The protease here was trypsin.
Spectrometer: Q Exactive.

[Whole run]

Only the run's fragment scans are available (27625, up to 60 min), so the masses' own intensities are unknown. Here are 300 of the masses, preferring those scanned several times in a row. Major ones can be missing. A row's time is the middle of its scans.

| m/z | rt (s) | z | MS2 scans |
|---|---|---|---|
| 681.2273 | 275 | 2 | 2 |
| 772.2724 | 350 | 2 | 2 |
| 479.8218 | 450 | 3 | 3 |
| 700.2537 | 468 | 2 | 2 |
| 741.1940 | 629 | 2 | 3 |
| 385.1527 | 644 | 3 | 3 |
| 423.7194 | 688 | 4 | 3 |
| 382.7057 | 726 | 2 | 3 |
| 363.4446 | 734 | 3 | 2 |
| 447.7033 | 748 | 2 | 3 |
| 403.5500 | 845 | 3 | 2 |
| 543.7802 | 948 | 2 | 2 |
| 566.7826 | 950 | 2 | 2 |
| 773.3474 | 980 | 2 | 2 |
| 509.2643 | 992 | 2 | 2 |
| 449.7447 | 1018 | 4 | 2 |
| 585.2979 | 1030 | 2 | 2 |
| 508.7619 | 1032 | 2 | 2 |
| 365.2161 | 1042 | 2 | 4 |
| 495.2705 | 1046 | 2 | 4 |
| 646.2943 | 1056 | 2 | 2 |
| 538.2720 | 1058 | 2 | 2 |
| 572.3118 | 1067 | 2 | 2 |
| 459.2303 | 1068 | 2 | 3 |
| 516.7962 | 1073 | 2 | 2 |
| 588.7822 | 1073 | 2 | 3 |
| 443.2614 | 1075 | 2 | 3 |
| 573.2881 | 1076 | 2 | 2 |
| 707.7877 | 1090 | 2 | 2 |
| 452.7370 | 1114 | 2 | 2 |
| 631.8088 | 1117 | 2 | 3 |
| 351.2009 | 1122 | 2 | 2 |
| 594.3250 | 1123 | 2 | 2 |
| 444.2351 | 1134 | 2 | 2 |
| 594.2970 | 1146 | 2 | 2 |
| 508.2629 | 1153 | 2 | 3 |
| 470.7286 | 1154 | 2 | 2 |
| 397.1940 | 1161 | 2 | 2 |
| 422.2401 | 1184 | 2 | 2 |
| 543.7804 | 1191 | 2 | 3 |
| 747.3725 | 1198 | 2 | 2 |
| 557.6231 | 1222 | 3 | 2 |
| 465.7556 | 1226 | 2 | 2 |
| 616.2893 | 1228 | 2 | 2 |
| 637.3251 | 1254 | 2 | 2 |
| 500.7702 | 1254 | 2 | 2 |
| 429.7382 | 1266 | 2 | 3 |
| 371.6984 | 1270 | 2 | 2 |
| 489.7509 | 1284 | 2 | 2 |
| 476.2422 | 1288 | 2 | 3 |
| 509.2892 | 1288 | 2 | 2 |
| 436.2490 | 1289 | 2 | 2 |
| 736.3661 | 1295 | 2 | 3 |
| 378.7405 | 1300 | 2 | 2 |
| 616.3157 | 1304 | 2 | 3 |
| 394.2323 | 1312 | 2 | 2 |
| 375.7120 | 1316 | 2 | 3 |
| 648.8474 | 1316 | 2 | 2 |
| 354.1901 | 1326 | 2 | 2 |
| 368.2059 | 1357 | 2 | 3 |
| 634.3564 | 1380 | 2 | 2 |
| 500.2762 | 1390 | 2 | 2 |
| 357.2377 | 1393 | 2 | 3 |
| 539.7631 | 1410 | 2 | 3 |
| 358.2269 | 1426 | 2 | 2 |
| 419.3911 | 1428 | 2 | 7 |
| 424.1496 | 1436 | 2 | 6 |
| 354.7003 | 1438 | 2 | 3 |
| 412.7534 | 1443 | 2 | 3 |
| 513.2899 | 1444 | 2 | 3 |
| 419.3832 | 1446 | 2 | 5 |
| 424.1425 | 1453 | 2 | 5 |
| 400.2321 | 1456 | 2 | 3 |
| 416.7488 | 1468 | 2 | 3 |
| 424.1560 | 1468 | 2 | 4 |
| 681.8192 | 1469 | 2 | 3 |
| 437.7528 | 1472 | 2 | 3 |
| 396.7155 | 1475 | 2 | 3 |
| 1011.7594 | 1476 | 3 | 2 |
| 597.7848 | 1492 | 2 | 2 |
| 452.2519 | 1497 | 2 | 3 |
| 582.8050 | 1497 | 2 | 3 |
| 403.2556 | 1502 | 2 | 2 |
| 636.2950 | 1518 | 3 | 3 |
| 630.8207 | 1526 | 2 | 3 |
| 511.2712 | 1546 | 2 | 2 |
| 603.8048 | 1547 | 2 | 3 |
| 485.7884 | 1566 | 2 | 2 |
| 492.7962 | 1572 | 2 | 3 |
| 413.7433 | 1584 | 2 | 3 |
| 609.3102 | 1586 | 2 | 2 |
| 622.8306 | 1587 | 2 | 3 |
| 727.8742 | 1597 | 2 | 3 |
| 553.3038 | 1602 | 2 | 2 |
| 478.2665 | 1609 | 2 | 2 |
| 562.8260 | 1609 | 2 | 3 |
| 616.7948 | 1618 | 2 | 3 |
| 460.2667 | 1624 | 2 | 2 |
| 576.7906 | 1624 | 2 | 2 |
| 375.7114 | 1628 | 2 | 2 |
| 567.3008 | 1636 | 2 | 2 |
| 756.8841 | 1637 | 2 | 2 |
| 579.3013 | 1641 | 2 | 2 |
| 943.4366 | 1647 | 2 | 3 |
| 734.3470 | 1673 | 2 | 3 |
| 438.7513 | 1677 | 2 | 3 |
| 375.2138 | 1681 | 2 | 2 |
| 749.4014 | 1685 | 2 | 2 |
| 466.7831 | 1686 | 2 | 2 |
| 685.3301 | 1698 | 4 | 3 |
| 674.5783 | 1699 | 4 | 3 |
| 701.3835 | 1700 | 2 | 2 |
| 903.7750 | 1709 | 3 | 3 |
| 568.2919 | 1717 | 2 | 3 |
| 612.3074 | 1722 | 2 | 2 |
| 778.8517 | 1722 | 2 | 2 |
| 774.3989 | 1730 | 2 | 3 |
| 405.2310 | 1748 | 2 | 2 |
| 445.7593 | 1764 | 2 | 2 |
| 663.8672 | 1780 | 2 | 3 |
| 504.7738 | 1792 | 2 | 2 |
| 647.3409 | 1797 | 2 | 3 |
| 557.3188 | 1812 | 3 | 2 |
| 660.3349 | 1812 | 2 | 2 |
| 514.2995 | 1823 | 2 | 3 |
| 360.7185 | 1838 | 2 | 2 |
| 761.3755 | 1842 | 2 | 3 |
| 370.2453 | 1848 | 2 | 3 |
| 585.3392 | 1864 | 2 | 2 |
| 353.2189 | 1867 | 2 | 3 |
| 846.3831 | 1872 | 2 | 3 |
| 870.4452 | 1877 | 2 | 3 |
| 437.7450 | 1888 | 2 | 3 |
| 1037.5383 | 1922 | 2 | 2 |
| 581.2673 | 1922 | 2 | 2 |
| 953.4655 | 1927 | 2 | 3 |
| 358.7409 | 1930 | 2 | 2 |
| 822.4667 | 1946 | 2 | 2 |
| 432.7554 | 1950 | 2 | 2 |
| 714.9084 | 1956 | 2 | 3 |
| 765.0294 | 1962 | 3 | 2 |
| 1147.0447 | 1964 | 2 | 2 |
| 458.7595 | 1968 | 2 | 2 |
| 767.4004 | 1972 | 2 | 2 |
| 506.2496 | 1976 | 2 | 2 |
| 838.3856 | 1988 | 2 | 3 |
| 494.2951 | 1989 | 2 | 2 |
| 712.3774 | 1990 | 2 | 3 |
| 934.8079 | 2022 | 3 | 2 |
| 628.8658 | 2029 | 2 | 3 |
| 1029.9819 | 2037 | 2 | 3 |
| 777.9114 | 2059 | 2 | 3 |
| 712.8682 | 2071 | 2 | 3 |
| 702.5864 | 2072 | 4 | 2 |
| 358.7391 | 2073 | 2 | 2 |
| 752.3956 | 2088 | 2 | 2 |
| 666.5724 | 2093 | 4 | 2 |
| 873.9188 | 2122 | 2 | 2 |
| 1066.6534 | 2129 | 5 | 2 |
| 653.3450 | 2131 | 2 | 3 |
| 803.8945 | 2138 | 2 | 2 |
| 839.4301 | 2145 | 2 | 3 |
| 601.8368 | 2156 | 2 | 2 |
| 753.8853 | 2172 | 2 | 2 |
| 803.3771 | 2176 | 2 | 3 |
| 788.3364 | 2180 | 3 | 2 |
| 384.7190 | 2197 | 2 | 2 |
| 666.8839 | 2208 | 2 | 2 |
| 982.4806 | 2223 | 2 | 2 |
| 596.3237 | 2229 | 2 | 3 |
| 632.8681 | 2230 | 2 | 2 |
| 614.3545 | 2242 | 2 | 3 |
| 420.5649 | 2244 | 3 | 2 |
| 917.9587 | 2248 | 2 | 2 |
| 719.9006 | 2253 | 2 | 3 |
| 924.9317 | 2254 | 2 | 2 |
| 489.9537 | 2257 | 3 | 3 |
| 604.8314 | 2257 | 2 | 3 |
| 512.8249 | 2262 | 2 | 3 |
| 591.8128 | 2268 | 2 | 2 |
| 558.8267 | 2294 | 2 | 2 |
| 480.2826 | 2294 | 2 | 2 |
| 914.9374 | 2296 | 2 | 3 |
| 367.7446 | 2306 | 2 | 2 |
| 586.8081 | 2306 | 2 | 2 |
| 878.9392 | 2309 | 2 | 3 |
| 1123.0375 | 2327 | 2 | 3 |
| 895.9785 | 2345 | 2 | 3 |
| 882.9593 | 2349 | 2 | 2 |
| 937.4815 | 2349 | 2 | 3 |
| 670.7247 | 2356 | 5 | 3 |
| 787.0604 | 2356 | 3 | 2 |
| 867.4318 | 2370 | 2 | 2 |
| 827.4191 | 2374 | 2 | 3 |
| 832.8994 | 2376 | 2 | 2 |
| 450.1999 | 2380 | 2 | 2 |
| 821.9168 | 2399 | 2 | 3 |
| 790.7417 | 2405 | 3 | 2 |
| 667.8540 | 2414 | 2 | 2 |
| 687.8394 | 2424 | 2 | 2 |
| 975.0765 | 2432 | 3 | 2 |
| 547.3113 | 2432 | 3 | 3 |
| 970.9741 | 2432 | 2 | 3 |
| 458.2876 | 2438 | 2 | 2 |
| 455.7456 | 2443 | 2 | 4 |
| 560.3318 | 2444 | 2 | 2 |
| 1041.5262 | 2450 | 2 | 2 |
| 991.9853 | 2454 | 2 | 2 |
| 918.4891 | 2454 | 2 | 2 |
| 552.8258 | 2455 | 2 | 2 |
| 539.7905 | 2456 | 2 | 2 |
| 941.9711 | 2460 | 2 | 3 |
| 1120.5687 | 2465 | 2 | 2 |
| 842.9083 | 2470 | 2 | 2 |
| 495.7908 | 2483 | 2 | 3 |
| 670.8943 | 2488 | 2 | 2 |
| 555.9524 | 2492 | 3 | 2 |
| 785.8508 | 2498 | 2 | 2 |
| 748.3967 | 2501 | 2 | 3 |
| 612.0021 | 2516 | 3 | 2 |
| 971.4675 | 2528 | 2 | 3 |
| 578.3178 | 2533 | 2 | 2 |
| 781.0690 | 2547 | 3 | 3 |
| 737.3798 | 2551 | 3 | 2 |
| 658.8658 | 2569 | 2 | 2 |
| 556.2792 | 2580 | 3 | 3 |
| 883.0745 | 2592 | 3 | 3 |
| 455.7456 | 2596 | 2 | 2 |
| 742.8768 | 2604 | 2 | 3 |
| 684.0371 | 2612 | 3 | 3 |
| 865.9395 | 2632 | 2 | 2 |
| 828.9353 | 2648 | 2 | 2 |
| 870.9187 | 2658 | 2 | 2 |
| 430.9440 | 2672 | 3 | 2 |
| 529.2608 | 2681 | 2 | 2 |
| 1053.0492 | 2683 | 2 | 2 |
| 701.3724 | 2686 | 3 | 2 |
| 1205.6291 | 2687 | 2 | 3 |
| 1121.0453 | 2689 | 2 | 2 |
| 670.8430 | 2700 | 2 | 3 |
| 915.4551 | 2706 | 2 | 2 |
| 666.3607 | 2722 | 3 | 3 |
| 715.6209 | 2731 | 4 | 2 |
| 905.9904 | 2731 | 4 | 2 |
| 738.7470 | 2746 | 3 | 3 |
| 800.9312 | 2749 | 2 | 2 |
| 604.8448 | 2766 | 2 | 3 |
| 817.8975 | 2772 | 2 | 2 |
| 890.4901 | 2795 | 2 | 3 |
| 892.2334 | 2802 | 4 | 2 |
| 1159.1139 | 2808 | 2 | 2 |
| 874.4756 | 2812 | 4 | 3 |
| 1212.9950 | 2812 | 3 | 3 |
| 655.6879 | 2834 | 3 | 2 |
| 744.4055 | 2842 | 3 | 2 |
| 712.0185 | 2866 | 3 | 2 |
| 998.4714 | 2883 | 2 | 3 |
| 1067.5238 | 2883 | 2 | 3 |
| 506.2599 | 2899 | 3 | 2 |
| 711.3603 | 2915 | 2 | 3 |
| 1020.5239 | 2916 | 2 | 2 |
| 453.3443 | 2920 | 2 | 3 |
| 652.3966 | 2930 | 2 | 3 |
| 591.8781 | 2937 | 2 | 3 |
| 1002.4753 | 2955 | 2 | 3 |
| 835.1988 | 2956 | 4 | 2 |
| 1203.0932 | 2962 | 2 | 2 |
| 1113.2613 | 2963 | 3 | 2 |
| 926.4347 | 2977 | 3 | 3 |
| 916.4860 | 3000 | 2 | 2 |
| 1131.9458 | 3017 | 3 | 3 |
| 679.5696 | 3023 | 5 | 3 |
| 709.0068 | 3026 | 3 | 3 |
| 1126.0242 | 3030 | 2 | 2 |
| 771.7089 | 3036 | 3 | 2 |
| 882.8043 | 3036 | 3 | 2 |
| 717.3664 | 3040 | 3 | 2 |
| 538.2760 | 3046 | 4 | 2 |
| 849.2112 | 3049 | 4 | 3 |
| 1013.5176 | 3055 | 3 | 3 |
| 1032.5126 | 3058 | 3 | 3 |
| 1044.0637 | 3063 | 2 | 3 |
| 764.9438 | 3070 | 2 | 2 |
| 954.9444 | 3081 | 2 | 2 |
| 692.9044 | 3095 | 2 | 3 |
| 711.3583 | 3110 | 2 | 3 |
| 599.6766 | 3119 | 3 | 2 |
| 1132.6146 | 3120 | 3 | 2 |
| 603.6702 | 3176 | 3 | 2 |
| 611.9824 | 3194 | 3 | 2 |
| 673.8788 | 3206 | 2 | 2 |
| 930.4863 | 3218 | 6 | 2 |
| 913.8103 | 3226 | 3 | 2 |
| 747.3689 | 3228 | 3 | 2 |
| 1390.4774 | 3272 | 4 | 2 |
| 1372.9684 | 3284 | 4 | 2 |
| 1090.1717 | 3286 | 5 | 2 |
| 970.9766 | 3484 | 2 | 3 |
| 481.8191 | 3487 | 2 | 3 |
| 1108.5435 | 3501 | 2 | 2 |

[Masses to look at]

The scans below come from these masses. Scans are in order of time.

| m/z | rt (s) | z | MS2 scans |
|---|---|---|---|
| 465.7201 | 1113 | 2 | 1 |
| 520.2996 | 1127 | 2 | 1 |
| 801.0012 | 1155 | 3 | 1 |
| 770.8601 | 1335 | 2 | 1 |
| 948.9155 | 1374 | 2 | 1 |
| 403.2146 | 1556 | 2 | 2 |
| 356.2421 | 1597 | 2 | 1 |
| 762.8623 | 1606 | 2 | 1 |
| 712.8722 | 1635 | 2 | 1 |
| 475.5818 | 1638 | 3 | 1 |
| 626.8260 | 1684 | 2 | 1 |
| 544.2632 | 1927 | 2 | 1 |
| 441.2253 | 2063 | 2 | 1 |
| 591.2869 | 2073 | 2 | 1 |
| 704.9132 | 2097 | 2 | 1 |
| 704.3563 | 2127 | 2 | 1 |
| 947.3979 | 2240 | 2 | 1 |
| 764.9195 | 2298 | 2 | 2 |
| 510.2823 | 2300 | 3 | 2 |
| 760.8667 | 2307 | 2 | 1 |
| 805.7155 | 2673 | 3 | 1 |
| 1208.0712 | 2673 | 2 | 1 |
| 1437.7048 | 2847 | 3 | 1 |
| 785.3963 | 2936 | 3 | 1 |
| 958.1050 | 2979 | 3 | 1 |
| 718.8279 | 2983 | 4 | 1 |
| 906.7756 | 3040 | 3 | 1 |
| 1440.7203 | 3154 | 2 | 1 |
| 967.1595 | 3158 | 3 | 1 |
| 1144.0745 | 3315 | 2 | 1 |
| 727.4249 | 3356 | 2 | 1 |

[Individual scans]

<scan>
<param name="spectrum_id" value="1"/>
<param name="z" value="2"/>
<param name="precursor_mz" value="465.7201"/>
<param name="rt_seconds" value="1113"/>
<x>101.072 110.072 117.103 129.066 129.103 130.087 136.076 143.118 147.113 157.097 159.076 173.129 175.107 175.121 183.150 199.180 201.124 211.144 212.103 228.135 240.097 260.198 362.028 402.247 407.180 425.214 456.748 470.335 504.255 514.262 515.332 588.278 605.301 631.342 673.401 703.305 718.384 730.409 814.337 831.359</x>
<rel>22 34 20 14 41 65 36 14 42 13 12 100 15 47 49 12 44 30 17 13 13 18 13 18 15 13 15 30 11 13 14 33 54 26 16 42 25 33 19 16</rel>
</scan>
Suggested sequence: VQDYSYR
Probability correct: 0.99
Identified fragments: 175.121 = y1, 703.305 = y5, 136.076 = imm(Y), 588.278 = y4, 101.072 = imm(Q), 814.337 = y6-17, 831.359 = y6, 407.180 = y6-18^2, 425.214 = y3, 228.135 = b2

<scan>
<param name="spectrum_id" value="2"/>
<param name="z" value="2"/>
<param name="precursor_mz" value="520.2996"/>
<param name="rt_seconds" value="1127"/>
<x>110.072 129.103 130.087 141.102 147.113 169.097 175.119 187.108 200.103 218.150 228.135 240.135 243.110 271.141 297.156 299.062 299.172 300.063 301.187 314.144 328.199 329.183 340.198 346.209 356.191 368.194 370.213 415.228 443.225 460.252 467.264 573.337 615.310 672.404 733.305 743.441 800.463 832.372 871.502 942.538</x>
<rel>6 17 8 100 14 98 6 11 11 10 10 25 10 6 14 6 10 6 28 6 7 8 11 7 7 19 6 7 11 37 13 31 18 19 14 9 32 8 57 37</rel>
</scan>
Suggested sequence: PAAGAVINQAK
Probability correct: 0.99
Identified fragments: 141.102 = a2, 169.097 = b2, 871.502 = y9, 460.252 = y4, 942.538 = y10, 800.463 = y8, 573.337 = y5, 240.135 = b3, 672.404 = y6, 368.194 = b5, 129.103 = y1-18, 297.156 = b4, 147.113 = y1, 467.264 = b6, 443.225 = y4-17, 200.103 = int(QA), 340.198 = a5, 228.135 = int(IN), 243.110 = int(NQ), 218.150 = y2, 299.172 = int(AGAV), 743.441 = y7, 329.183 = y3-17, 130.087 = y1-17, 328.199 = y3-18, 346.209 = y3, 356.191 = int(INQ), 314.144 = int(NQA), 271.141 = int(AAGA)

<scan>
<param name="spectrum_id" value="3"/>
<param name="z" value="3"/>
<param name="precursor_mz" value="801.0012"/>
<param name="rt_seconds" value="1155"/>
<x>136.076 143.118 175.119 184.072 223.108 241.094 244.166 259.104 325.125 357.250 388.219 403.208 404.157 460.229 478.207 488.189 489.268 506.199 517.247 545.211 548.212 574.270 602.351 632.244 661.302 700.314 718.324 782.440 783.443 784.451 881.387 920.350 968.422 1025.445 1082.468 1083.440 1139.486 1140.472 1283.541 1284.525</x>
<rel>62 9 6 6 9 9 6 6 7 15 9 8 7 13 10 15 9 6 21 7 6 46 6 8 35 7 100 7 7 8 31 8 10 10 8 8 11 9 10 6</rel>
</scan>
Suggested sequence: unidentified

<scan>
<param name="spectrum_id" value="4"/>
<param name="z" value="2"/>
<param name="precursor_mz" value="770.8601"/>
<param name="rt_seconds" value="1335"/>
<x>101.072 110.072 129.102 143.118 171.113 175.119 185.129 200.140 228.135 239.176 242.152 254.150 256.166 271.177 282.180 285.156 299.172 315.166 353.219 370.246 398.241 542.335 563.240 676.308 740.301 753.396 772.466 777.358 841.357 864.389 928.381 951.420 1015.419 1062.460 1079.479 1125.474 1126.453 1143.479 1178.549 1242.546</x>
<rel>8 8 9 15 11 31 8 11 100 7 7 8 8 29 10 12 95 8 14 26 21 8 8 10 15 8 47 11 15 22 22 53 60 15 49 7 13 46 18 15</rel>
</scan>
Suggested sequence: GGLAVQSSTGTM(+15.99)MER
Probability correct: 0.50
Alternative assignments: GGLAVQSSTGTMM(+15.99)ER, 0.50
Identified fragments (first sequence): 228.135 = b3, 299.172 = b4, 1015.419 = y9, 951.420 = y9-64, 1079.479 = y10-64, 1143.479 = y10, 175.119 = y1, 271.177 = a4, 370.246 = a5, 928.381 = y8, 864.389 = y8-64, 398.241 = b5, 1178.549 = y11-64, 740.301 = y6, 841.357 = y7, 1242.546 = y11, 143.118 = int(GL-28), 1126.453 = y10-17, 777.358 = y7-64, 171.113 = int(GL), 200.140 = a3, 676.308 = y6-64, 563.240 = y10-18^2, 185.129 = int(LA), 315.166 = int(VQS), 101.072 = imm(Q), 1125.474 = y10-18, 242.152 = int(GLA)

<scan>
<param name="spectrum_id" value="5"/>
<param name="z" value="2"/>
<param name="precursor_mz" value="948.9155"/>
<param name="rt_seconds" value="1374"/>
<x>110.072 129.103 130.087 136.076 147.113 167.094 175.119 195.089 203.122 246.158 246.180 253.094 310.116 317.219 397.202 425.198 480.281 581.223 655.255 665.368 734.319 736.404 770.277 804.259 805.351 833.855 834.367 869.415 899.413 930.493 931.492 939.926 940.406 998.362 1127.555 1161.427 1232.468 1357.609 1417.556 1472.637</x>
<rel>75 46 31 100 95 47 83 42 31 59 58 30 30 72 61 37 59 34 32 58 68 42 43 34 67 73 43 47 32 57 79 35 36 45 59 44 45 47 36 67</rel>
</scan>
Suggested sequence: VMGHDDDGGNYAGQYAVK
Probability correct: 0.99
Identified fragments: 136.076 = imm(Y), 147.113 = y1, 110.072 = imm(H), 833.855 = y16^2, 317.219 = y3, 1472.637 = y14, 805.351 = y15^2, 397.202 = a4, 1127.555 = y11, 480.281 = y4, 246.180 = y2, 665.368 = y6, 1357.609 = y13, 167.094 = int(GH-28), 129.103 = y1-18, 1232.468 = b12, 998.362 = b10, 1161.427 = b11, 770.277 = b7, 736.404 = y7, 195.089 = int(GH), 425.198 = b4, 1417.556 = b14, 940.406 = p-17^2, 939.926 = p-18^2, 581.223 = b11^2, 655.255 = b6, 130.087 = y1-17, 203.122 = a2, 253.094 = int(HD), 310.116 = int(GHD)

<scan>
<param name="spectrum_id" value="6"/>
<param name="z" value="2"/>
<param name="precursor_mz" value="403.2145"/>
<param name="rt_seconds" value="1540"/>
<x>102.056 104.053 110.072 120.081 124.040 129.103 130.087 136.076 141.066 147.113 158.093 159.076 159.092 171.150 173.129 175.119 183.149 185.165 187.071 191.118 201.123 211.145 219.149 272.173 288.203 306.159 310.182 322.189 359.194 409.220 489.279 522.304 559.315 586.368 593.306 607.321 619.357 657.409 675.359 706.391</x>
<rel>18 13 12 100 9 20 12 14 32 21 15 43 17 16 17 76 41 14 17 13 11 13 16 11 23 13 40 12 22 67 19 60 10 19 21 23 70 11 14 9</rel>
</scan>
Suggested sequence: GEPLSFR
Probability correct: 0.85
Identified fragments: 120.081 = imm(F), 175.119 = y1, 619.357 = y5, 409.220 = y3, 522.304 = y4, 159.076 = a2, 183.149 = int(PL-28), 310.182 = y5^2, 102.056 = imm(E), 187.071 = b2, 173.129 = int(LS-28), 158.093 = y1-17, 211.145 = int(PL), 322.189 = y2, 201.123 = int(LS)

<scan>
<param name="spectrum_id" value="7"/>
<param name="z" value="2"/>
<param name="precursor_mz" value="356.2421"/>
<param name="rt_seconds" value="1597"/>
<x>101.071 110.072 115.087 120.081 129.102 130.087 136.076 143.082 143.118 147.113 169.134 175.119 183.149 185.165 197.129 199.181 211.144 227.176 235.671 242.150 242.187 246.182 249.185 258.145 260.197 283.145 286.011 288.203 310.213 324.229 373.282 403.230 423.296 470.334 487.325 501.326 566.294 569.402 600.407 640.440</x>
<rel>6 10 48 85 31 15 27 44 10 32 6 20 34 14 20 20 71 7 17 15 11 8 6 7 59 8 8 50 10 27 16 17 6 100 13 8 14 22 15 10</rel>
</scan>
Suggested sequence: GLAPILK
Probability correct: 0.35
Alternative assignments: GIAPLIK, 0.35
Identified fragments (first sequence): 470.334 = y4, 260.197 = y2, 147.113 = y1, 129.102 = y1-18, 324.229 = int(PIL), 235.671 = y4^2, 373.282 = y3, 242.150 = b3, 130.087 = y1-17, 242.187 = y2-18, 143.118 = a2

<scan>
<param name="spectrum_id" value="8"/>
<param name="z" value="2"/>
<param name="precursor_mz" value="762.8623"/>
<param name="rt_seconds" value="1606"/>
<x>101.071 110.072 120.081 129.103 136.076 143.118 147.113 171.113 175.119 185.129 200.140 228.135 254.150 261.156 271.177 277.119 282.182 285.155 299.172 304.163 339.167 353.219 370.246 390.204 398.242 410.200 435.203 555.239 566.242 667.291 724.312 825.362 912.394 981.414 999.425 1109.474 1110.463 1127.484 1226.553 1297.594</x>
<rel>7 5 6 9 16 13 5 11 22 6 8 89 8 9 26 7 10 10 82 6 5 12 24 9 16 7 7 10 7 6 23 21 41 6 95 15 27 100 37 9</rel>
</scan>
Suggested sequence: GGLAVQSSTGTMMER
Probability correct: 0.99
Identified fragments: 1127.484 = y10, 999.425 = y9, 228.135 = b3, 299.172 = b4, 912.394 = y8, 1226.553 = y11, 1110.463 = y10-17, 271.177 = a4, 370.246 = a5, 724.312 = y6, 175.119 = y1, 825.362 = y7, 398.242 = b5, 1109.474 = y10-18, 143.118 = int(GL-28), 171.113 = int(GL), 555.239 = y10-18^2, 1297.594 = y12, 200.140 = a3, 566.242 = y4, 101.071 = imm(Q), 435.203 = y3, 667.291 = y5, 185.129 = int(LA), 304.163 = y2, 981.414 = y9-18

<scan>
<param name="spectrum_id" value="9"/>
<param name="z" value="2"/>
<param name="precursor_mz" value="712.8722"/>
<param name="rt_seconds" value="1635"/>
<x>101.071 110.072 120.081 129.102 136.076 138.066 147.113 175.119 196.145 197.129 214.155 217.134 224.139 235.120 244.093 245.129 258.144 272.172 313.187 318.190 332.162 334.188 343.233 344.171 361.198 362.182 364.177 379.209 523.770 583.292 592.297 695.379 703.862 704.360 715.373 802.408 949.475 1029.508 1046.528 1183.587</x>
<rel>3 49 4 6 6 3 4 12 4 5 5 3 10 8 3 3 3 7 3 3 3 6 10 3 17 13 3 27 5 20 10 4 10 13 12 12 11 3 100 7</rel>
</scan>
Suggested sequence: QLHPFSPIGSGER
Probability correct: 0.99
Identified fragments: 1046.528 = y10, 110.072 = imm(H), 379.209 = b3, 583.292 = y11-18^2, 361.198 = b3-18, 362.182 = b3-17, 704.360 = p-17^2, 175.119 = y1, 715.373 = y7, 802.408 = y8, 949.475 = y9, 592.297 = y11^2, 224.139 = b2-18, 703.862 = p-18^2, 235.120 = int(HP), 1183.587 = y11, 523.770 = y10^2, 214.155 = a2, 120.081 = imm(F), 217.134 = int(PF-28), 332.162 = int(PFS), 258.144 = int(IGS), 1029.508 = y10-17, 101.071 = a1, 245.129 = int(PF)

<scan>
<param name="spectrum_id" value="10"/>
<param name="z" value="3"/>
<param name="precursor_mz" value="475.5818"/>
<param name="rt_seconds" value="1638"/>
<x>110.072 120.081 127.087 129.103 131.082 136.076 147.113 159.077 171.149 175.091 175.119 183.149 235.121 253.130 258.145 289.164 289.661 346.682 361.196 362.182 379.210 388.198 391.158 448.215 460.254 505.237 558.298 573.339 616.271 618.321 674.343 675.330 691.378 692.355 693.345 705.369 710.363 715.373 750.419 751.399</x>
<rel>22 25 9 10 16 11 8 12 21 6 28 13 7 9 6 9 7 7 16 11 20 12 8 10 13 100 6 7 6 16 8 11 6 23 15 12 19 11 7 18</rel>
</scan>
Same neutral mass as scan 9, in a different charge state and at about the same time. The peaks in common include scan 9's b3, y1 and y7.
Suggested sequence: QLHPFSPIGSGER
Probability correct: 0.99
Identified fragments: 505.237 = y5, 175.119 = y1, 120.081 = imm(F), 692.355 = b6-18, 110.072 = imm(H), 379.210 = b3, 710.363 = b6, 361.196 = b3-18, 618.321 = y6, 715.373 = y7, 362.182 = b3-17, 448.215 = y4, 235.121 = int(HP), 346.682 = b6-18^2, 258.145 = int(IGS)

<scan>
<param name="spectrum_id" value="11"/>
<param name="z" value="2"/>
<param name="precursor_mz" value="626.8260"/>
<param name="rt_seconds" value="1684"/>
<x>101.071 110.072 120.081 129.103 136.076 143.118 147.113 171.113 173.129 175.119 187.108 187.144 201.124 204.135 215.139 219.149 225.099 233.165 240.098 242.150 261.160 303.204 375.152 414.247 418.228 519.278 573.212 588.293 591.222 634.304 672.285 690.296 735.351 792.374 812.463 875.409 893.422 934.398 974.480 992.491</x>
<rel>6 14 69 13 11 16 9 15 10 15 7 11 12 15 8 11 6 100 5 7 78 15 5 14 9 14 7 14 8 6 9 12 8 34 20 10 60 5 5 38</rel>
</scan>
Suggested sequence: LFVTGTDTDVGK
Probability correct: 0.99
Identified fragments: 233.165 = a2, 261.160 = b2, 120.081 = imm(F), 893.422 = y9, 992.491 = y10, 792.374 = y8, 303.204 = y3, 204.135 = y2, 519.278 = y5, 129.103 = y1-18, 201.124 = int(VT), 173.129 = int(VT-28), 875.409 = y9-18, 418.228 = y4, 147.113 = y1, 735.351 = y7, 187.108 = y2-17, 634.304 = y6, 375.152 = int(TGTD), 974.480 = y10-18

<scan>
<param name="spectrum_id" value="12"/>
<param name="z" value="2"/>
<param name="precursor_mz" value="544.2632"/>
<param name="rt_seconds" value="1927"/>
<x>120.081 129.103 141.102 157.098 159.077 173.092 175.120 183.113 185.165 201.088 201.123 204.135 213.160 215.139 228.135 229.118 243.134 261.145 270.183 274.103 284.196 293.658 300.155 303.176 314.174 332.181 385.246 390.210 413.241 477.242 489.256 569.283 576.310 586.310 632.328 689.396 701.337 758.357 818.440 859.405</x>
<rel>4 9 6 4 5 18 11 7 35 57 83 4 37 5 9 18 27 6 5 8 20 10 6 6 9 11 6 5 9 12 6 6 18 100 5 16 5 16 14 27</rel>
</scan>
Suggested sequence: DLTGDPWGAR
Probability correct: 0.99
Identified fragments: 586.310 = y5, 201.123 = a2, 859.405 = y8, 229.118 = b2, 758.357 = y7, 175.120 = y1, 293.658 = y5^2, 274.103 = int(TGD), 303.176 = y3, 489.256 = y4, 569.283 = y5-17, 701.337 = y6, 215.139 = int(LT), 159.077 = int(TG)

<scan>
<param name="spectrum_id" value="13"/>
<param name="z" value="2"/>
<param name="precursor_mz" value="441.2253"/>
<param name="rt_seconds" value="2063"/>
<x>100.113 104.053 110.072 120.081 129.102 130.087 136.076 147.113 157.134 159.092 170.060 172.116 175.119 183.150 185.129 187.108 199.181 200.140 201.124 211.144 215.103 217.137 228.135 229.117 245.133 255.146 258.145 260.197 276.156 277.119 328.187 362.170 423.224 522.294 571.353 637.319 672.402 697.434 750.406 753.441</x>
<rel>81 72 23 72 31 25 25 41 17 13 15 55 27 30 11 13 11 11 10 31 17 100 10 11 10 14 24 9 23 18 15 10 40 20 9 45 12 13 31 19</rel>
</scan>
Suggested sequence: MLDVFEK
Probability correct: 0.99
Identified fragments: 217.137 = a2, 120.081 = imm(F), 104.053 = imm(M), 637.319 = y5, 147.113 = y1, 423.224 = y3, 750.406 = y6, 129.102 = y1-18, 130.087 = y1-17, 258.145 = y2-18, 276.156 = y2, 522.294 = y4, 277.119 = int(FE), 215.103 = int(DV), 328.187 = int(LDV), 187.108 = int(DV-28), 229.117 = int(LD), 245.133 = b2, 362.170 = int(DVF), 201.124 = int(LD-28)

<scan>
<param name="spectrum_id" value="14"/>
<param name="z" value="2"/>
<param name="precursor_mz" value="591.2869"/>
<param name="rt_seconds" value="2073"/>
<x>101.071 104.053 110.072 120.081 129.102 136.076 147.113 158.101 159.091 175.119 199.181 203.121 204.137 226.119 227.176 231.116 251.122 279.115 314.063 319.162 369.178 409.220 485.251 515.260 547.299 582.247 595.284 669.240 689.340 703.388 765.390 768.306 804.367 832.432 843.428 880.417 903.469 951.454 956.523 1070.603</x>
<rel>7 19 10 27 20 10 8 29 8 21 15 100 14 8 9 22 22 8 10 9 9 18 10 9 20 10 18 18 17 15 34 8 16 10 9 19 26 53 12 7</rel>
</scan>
Suggested sequence: MVADGLADFSR
Probability correct: 0.99
Identified fragments: 203.121 = a2, 951.454 = y9, 765.390 = y7, 120.081 = imm(F), 231.116 = b2, 175.119 = y1, 104.053 = imm(M), 880.417 = y8, 409.220 = y3, 595.284 = y5

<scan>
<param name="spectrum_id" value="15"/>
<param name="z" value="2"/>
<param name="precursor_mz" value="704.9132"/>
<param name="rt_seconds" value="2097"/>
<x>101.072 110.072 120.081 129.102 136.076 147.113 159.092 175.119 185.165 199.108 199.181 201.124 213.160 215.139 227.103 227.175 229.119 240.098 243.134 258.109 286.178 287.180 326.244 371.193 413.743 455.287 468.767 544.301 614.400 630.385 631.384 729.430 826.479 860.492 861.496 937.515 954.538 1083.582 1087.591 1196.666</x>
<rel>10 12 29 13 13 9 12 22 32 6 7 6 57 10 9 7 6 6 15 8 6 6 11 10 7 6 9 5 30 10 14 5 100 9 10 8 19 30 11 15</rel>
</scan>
Suggested sequence: VLIEQPDGGVIIR
Probability correct: 0.50
Alternative assignments: VLLEQPDGGVIIR, 0.50
Identified fragments (first sequence): 826.479 = y8, 213.160 = b2, 185.165 = a2, 614.400 = y6, 1083.582 = y10, 175.119 = y1, 954.538 = y9, 243.134 = int(IE), 1196.666 = y11, 326.244 = b3, 101.072 = imm(Q), 215.139 = int(IE-28), 371.193 = int(IEQ), 468.767 = y9-18^2, 937.515 = y9-17, 258.109 = int(EQ), 199.181 = int(LI-28), 227.175 = int(LI), 413.743 = y8^2, 240.098 = int(EQ-18), 455.287 = b4, 729.430 = y7

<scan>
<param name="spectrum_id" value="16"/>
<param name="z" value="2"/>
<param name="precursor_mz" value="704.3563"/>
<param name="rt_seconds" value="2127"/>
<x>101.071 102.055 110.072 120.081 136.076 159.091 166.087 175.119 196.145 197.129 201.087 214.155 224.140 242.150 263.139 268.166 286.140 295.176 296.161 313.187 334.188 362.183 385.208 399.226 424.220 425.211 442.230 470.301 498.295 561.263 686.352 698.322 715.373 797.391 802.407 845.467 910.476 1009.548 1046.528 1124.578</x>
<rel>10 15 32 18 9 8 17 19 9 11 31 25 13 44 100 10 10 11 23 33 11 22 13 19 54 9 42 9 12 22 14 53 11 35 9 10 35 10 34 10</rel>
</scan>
Relative to scan 10, the neutral mass is about 17.03 Da lighter. Recurring here: scan 10's y1 and y7. Shifted by that mass: that scan's b3 to 362.183.
Suggested sequence: (-17.03)-QLHPFSPIGSGER
Probability correct: 0.90
Identified fragments: 1046.528 = y10, 110.072 = imm(H), 362.183 = b3, 175.119 = y1, 120.081 = imm(F), 102.055 = imm(E), 715.373 = y7, 197.129 = a2, 334.188 = a3, 101.071 = imm(Q), 802.407 = y8
Likely also present: LGLDVLVHGEAER, charge 2, m/z 704.39; its peaks: 399.226 = b4, 498.295 = b5, 561.263 = y5, 698.322 = y6, 797.391 = y7, 910.476 = y8, 1009.548 = y9, 1124.578 = y10

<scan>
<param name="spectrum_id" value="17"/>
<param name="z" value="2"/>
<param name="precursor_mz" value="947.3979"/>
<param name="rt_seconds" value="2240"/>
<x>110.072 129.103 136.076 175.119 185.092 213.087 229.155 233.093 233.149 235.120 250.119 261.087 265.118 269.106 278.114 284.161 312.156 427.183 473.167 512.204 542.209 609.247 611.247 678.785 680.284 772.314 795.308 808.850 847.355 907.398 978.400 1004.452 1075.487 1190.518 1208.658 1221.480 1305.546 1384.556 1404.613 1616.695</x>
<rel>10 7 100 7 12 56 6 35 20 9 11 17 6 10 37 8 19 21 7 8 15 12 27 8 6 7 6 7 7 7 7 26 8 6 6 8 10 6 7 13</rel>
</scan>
Suggested sequence: YNPDVDDAPHMQDYTL
Probability correct: 0.99
Identified fragments: 136.076 = imm(Y), 213.087 = int(PD), 278.114 = b2, 1004.452 = y8, 427.183 = int(PDVD), 233.149 = y2, 312.156 = int(PDV), 261.087 = b2-17, 542.209 = int(PDVDD), 1616.695 = y14, 185.092 = int(PD-28), 609.247 = int(PHMQD), 250.119 = a2, 110.072 = imm(H), 269.106 = int(HM), 1305.546 = y11, 235.120 = int(PH), 1075.487 = y9, 808.850 = y14^2, 907.398 = y7, 772.314 = int(PHMQDY), 1404.613 = y12, 473.167 = b4-17, 265.118 = int(YT), 1190.518 = y10

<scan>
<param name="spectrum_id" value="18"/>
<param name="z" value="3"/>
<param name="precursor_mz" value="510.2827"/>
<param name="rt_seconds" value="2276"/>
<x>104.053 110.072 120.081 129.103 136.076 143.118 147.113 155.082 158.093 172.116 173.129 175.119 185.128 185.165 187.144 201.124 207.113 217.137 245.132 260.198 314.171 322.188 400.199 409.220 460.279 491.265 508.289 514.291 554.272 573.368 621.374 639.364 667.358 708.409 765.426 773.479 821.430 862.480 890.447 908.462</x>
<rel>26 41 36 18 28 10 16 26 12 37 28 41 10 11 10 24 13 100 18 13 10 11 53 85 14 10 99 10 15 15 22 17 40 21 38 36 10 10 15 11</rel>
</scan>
Suggested sequence: YVHPGLPGSLVSFR
Probability correct: 0.99
Identified fragments: 508.289 = y4, 409.220 = y3, 400.199 = b3, 175.119 = y1, 110.072 = imm(H), 667.358 = b6, 765.426 = y7, 120.081 = imm(F), 173.129 = int(SL-28), 136.076 = imm(Y), 155.082 = int(PG), 201.124 = int(SL), 621.374 = y5, 708.409 = y6, 245.132 = b2-18, 639.364 = a6, 890.447 = b9-18, 554.272 = b5, 158.093 = y1-17, 322.188 = y2, 908.462 = b9, 862.480 = y8, 491.265 = y4-17, 821.430 = b8

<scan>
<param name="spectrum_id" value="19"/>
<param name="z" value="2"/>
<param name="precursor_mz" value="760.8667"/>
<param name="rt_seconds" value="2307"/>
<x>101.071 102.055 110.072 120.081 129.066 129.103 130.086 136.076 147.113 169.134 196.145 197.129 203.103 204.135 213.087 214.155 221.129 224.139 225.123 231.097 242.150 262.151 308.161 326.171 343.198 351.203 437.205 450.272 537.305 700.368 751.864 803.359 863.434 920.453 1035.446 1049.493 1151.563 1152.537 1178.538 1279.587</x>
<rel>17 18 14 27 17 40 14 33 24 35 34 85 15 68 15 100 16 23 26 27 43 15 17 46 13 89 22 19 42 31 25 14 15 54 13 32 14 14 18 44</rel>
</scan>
Suggested sequence: QLTEEGYYSVFGK
Probability correct: 0.99
Identified fragments: 214.155 = a2, 351.203 = y3, 204.135 = y2, 920.453 = y8, 326.171 = b3-17, 1279.587 = y11, 242.150 = b2, 537.305 = y5, 129.103 = y1-18, 136.076 = imm(Y), 1049.493 = y9, 700.368 = y6, 120.081 = imm(F), 231.097 = int(TE), 225.123 = b2-17, 751.864 = p-18^2, 147.113 = y1, 224.139 = b2-18, 450.272 = y4, 1178.538 = y10, 102.055 = imm(E), 101.071 = a1, 213.087 = int(TE-18), 203.103 = int(TE-28), 863.434 = y7, 803.359 = b7-18, 130.086 = y1-17, 343.198 = b3

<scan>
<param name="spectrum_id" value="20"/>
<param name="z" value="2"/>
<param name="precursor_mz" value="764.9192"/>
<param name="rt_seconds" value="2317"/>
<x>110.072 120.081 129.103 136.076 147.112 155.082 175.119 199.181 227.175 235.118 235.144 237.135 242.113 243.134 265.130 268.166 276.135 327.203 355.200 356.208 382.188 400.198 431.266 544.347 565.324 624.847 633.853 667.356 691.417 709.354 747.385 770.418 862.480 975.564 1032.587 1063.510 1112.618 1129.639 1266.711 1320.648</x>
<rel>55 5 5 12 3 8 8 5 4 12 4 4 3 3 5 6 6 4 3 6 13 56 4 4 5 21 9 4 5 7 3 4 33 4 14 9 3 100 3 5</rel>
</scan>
The same neutral mass as scan 18, at another charge. Recurring here: that scan's b3, b6, y1 and y8.
Suggested sequence: YVHPGLPGSLVSFR
Probability correct: 0.90
Identified fragments: 1129.639 = y11, 400.198 = b3, 110.072 = imm(H), 862.480 = y8, 624.847 = y12-18^2, 1032.587 = y10, 382.188 = b3-18, 136.076 = imm(Y), 235.118 = int(HP), 633.853 = y12^2, 155.082 = int(PG), 175.119 = y1, 268.166 = int(PGL), 120.081 = imm(F), 565.324 = y11^2, 235.144 = a2, 975.564 = y9, 667.356 = b6, 237.135 = int(VH), 242.113 = int(PGS), 355.200 = int(LPGS), 1112.618 = y11-17

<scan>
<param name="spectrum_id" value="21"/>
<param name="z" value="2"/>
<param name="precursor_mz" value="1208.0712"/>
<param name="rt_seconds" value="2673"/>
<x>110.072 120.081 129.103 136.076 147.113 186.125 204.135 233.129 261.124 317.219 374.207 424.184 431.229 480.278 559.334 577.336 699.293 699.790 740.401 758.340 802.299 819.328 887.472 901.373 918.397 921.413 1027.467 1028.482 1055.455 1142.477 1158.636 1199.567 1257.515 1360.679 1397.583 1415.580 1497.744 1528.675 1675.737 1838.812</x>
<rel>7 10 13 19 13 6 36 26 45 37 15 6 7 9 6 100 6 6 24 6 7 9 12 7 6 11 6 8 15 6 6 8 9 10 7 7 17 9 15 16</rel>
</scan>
Suggested sequence: SASDTGNWVHSDGTIFYPYIGK
Probability correct: 0.99
Identified fragments: 577.336 = y5, 261.124 = int(YP), 317.219 = y3, 204.135 = y2, 233.129 = int(YP-28), 740.401 = y6, 136.076 = imm(Y), 1497.744 = y13, 1838.812 = b17, 1055.455 = b10, 374.207 = int(PYI), 1675.737 = b16, 129.103 = y1-18, 147.113 = y1, 887.472 = y7, 120.081 = imm(F), 1360.679 = y12, 1257.515 = b12, 1528.675 = b15, 480.278 = y4, 819.328 = b8, 1199.567 = p-17^2, 901.373 = b9-17, 1415.580 = b14, 802.299 = b8-17, 431.229 = int(PYIG), 110.072 = imm(H), 1397.583 = b14-18, 699.790 = b14-17^2, 424.184 = int(YPY), 1027.467 = a10, 699.293 = b14-18^2, 1158.636 = y10, 186.125 = y2-18, 1142.477 = b11, 918.397 = b9

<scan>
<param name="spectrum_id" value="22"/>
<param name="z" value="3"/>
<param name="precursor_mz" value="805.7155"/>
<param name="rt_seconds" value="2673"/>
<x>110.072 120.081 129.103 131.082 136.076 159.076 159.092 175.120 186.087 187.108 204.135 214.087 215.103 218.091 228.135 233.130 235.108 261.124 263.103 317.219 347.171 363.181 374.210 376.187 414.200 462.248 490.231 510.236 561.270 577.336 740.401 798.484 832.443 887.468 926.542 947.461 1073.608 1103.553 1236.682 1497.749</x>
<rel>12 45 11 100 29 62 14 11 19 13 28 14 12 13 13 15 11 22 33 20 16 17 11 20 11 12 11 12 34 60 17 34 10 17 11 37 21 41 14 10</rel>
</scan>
Same neutral mass as scan 21, at another charge and at about the same time. Recurring here: that scan's y2, y3, y5, y6, y7 and y13.
Suggested sequence: SASDTGNWVHSDGTIFYPYIGK
Probability correct: 0.90
Identified fragments: 131.082 = a2, 159.076 = b2, 577.336 = y5, 120.081 = imm(F), 136.076 = imm(Y), 204.135 = y2, 261.124 = int(YP), 317.219 = y3, 887.468 = y7, 740.401 = y6, 233.130 = int(YP-28), 159.092 = imm(W), 187.108 = y2-17, 110.072 = imm(H), 374.210 = int(PYI), 129.103 = y1-18, 1497.749 = y13
Likely also present: DVFM(+15.99)GVDELQVGMR, charge 2, m/z 806.38; its peaks: 175.120 = y1, 215.103 = b2, 363.181 = y3, 462.248 = y4, 947.461 = y8, 1103.553 = y10

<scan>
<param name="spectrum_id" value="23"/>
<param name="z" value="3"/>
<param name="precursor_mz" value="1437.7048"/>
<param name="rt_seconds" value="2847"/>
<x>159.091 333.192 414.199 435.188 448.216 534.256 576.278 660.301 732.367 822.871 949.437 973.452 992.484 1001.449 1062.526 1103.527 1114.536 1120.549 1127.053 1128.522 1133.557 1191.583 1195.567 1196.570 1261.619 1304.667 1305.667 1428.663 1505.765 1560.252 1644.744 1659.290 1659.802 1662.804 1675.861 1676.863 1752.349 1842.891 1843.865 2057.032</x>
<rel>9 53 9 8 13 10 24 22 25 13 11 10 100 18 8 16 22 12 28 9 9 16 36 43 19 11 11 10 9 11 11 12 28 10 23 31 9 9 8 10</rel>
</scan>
Suggested sequence: AFSEVC(+71.04)VGHLGQETDVVTLPIQHDSAAELAQPYGVQDWK picked at isotope +2
Probability correct: 0.85
Identified fragments: 992.484 = y8, 333.192 = y2, 1127.053 = y20^2, 732.367 = y6, 576.278 = y4, 660.301 = int(PYGVQD), 1114.536 = b10, 1001.449 = b9, 1103.527 = y9-17, 1191.583 = y10, 448.216 = y3, 822.871 = b15^2, 1120.549 = y9, 1644.744 = b15, 1305.667 = y11 M+1, 949.437 = y17-17^2, 1304.667 = y11, 973.452 = a9, 1428.663 = b13, 1662.804 = y15, 534.256 = b5, 1505.765 = y27^2, 159.091 = imm(W), 1842.891 = b17, 435.188 = b4

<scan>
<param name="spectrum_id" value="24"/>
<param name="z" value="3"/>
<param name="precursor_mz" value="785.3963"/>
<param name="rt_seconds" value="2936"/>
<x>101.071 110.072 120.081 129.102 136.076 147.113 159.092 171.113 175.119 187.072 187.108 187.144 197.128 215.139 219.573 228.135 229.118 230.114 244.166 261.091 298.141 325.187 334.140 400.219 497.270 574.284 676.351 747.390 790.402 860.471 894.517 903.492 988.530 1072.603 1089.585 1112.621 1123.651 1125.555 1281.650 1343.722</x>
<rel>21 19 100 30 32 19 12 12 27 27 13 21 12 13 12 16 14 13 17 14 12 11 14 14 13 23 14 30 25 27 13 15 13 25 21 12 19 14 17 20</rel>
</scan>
Suggested sequence: not identified

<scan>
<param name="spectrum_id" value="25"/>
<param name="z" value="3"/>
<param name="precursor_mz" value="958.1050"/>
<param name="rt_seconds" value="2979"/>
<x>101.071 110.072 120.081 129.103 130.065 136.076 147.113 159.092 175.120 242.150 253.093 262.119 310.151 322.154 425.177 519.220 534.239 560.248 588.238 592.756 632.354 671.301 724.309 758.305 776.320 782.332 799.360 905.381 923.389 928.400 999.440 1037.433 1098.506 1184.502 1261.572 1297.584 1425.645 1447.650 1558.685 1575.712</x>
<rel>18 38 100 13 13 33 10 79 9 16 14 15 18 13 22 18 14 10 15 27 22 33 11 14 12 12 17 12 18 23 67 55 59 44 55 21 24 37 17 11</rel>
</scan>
Suggested sequence: TAHDYSTFNFLQWYVAEQHEEEK
Probability correct: 0.99
Identified fragments: 120.081 = imm(F), 159.092 = imm(W), 999.440 = y8, 1098.506 = y9, 1037.433 = b9, 1261.572 = y10, 1184.502 = b10, 110.072 = imm(H), 1447.650 = y11, 671.301 = y5, 136.076 = imm(Y), 592.756 = b10^2, 1425.645 = b12, 928.400 = y7, 425.177 = b4, 1297.584 = b11, 310.151 = b3, 923.389 = b8, 101.071 = imm(Q), 519.220 = b9^2, 1558.685 = y12-17, 799.360 = y6, 242.150 = int(LQ), 262.119 = int(FN), 588.238 = b5, 253.093 = int(HD), 534.239 = y4, 758.305 = b7-18, 129.103 = y1-18, 782.332 = y6-17, 776.320 = b7, 905.381 = b8-18, 1575.712 = y12, 560.248 = a5, 147.113 = y1

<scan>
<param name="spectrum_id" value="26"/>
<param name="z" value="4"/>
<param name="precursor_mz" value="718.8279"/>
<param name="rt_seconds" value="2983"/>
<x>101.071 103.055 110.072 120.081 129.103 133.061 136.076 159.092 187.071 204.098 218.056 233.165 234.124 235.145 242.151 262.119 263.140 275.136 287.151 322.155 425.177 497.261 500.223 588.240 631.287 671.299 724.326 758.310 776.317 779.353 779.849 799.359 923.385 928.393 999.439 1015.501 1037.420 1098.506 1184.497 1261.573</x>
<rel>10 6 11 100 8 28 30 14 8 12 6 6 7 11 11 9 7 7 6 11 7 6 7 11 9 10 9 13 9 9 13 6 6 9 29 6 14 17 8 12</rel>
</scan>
Same neutral mass as scan 25, at another charge and at about the same time. Shared peaks include scan 25's b9, b10, y5, y6, y7, y8, y9 and y10.
Suggested sequence: TAHDYSTFNFLQWYVAEQHEEEK
Probability correct: 0.99
Identified fragments: 120.081 = imm(F), 136.076 = imm(Y), 999.439 = y8, 1098.506 = y9, 159.092 = imm(W), 1037.420 = b9, 758.310 = b7-18, 779.849 = y12-17^2, 1261.573 = y10, 235.145 = int(YV-28), 588.240 = b5, 110.072 = imm(H), 242.151 = int(LQ), 101.071 = imm(Q), 671.299 = y5, 631.287 = y10^2, 928.393 = y7, 724.326 = y11^2, 776.317 = b7, 262.119 = int(FN), 779.353 = y12-18^2, 129.103 = y1-18, 1184.497 = b10, 263.140 = int(YV), 500.223 = y8^2, 425.177 = b4, 234.124 = int(FN-28), 799.359 = y6, 923.385 = b8

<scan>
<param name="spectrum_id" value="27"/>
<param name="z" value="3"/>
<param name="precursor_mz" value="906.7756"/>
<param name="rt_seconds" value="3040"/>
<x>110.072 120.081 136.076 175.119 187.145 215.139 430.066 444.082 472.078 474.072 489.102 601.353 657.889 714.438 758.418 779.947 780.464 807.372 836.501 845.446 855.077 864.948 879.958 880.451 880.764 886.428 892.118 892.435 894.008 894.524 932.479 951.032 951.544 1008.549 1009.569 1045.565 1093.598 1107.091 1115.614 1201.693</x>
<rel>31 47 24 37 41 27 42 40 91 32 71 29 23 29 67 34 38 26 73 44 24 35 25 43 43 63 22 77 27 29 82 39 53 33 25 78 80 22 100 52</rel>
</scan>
Suggested sequence: unknown

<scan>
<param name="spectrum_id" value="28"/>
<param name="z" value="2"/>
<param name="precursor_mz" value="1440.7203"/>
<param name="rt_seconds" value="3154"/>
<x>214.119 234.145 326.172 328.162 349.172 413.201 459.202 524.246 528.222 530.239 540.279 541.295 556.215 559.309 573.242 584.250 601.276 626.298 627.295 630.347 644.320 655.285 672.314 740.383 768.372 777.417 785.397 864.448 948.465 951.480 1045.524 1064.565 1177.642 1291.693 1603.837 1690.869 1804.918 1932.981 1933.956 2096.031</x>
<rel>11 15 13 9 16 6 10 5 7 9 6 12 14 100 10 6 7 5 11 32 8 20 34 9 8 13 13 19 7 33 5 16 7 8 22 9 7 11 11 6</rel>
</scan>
Suggested sequence: AAAMGGNVIYGANSPSQNLLSSFAPLDSK
Probability correct: 0.99
Identified fragments: 559.309 = y5, 672.314 = b8, 951.480 = y9, 630.347 = y6, 1603.837 = y15, 655.285 = b8-17, 864.448 = y8, 1064.565 = y10, 349.172 = y3, 234.145 = y2, 556.215 = b7-17, 326.172 = int(PLD), 777.417 = y7, 785.397 = b9, 541.295 = y5-18, 214.119 = b3, 1932.981 = y19, 459.202 = b6, 573.242 = b7, 1690.869 = y16, 328.162 = int(GGNV), 768.372 = b9-17, 644.320 = a8, 1291.693 = y12, 1804.918 = y17, 948.465 = b10, 1177.642 = y11, 2096.031 = y20, 413.201 = int(PLDS), 540.279 = int(PSQNL)

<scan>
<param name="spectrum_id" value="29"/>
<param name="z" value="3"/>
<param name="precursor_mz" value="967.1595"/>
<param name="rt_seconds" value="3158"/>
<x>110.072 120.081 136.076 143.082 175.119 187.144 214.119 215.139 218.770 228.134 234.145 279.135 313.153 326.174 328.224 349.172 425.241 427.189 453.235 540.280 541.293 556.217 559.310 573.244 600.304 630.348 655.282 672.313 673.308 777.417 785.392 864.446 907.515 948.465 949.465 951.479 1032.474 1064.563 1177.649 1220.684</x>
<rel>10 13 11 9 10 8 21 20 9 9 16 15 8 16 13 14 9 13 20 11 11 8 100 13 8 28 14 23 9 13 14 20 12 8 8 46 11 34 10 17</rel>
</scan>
Suggested sequence: AAAMGGNVIYGANSP(+15.99)SQNLLSSFAPLDSK picked at isotope +3
Probability correct: 0.90
Identified fragments: 559.310 = y5, 951.479 = y9, 1064.563 = y10, 630.348 = y6, 672.313 = b8, 214.119 = b3, 864.446 = y8, 234.145 = y2, 326.174 = int(PLD), 349.172 = y3, 785.392 = b9, 655.282 = b8-17, 120.081 = imm(F), 573.244 = b7, 777.417 = y7, 136.076 = imm(Y), 541.293 = y5-18, 1177.649 = y11, 143.082 = b2, 228.134 = int(NL), 949.465 = b10 M+1, 948.465 = b10, 556.217 = b7-17

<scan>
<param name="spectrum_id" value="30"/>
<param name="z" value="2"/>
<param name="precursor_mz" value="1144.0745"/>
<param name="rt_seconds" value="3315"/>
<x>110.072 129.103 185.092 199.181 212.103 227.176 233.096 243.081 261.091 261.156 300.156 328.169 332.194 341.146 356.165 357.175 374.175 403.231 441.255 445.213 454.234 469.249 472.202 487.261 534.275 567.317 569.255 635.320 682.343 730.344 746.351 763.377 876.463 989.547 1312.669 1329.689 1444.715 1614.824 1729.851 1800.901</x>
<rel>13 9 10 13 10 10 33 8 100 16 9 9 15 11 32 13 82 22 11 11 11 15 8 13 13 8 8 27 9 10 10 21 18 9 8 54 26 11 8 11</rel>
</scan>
Suggested sequence: EMLIADGIDPNELLQTMAANK
Probability correct: 0.99
Identified fragments: 261.091 = b2, 374.175 = b3, 1329.689 = y12, 233.096 = a2, 356.165 = b3-18, 635.320 = y6, 1444.715 = y13, 403.231 = y4, 763.377 = y7, 876.463 = y8, 261.156 = y2, 332.194 = y3, 469.249 = b4-18, 357.175 = int(NEL), 199.181 = int(LI-28), 534.275 = y5, 487.261 = b4, 454.234 = int(PNEL), 341.146 = int(PNE), 1800.901 = y17, 1614.824 = y15, 227.176 = int(LI), 730.344 = b7, 746.351 = y7-17, 212.103 = int(PN), 989.547 = y9, 129.103 = y1-18, 300.156 = int(IAD), 1729.851 = y16, 1312.669 = y12-17, 567.317 = int(PNELL), 243.081 = b2-18

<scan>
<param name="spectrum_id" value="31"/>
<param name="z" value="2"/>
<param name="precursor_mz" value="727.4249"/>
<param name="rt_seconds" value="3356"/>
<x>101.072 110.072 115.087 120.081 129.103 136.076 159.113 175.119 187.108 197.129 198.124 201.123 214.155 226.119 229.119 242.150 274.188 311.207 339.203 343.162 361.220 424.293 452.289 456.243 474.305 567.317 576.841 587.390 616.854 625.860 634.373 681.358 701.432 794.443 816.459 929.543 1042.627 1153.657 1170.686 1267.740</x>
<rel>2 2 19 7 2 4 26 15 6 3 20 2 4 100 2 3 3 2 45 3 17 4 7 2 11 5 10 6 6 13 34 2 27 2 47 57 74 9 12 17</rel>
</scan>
Suggested sequence: SVPQLIDNLLSVR
Probability correct: 0.99
Identified fragments: 226.119 = int(PQ), 1042.627 = y9, 929.543 = y8, 816.459 = y7, 339.203 = int(PQL), 634.373 = y11^2, 701.432 = y6, 159.113 = a2, 198.124 = int(PQ-28), 1267.740 = y11, 361.220 = y3, 175.119 = y1, 625.860 = y11-17^2, 1170.686 = y10, 474.305 = y4, 576.841 = y10-18^2, 1153.657 = y10-17, 452.289 = int(PQLI), 187.108 = b2, 587.390 = y5, 567.317 = int(PQLID), 214.155 = int(QL-28), 242.150 = int(QL), 274.188 = y2, 197.129 = int(VP), 343.162 = int(IDN), 101.072 = imm(Q), 201.123 = int(LS), 681.358 = int(PQLIDN), 456.243 = int(LIDN), 229.119 = int(ID)

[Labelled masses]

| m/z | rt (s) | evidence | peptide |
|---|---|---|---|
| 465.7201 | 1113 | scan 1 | VQDYSYR |
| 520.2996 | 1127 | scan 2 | PAAGAVINQAK |
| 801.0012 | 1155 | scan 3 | unknown |
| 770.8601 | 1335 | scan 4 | GGLAVQSSTGTM(+15.99)MER (site uncertain) |
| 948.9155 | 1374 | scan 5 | VMGHDDDGGNYAGQYAVK |
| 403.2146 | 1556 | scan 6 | GEPLSFR |
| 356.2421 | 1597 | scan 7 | GLAPILK (only a guess) |
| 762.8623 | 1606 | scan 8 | GGLAVQSSTGTMMER |
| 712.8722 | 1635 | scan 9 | QLHPFSPIGSGER |
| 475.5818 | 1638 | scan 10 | QLHPFSPIGSGER |
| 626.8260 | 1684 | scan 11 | LFVTGTDTDVGK |
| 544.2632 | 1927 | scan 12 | DLTGDPWGAR |
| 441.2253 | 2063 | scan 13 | MLDVFEK |
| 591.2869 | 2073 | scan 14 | MVADGLADFSR |
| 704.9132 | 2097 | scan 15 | VLIEQPDGGVIIR (I or L uncertain) |
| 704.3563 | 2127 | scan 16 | (-17.03)-QLHPFSPIGSGER |
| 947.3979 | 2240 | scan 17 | YNPDVDDAPHMQDYTL |
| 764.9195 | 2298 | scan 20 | YVHPGLPGSLVSFR |
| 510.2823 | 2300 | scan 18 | YVHPGLPGSLVSFR |
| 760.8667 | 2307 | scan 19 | QLTEEGYYSVFGK |
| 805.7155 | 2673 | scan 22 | SASDTGNWVHSDGTIFYPYIGK |
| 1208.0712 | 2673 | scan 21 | SASDTGNWVHSDGTIFYPYIGK |
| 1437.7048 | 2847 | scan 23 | AFSEVC(+71.04)VGHLGQETDVVTLPIQHDSAAELAQPYGVQDWK picked at isotope +2 |
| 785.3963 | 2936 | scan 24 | unknown |
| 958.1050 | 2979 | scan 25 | TAHDYSTFNFLQWYVAEQHEEEK |
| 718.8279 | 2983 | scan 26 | TAHDYSTFNFLQWYVAEQHEEEK |
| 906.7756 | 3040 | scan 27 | unknown |
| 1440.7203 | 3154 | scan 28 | AAAMGGNVIYGANSPSQNLLSSFAPLDSK |
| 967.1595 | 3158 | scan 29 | AAAMGGNVIYGANSP(+15.99)SQNLLSSFAPLDSK picked at isotope +3 |
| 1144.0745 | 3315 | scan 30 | EMLIADGIDPNELLQTMAANK |
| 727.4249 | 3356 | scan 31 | SVPQLIDNLLSVR |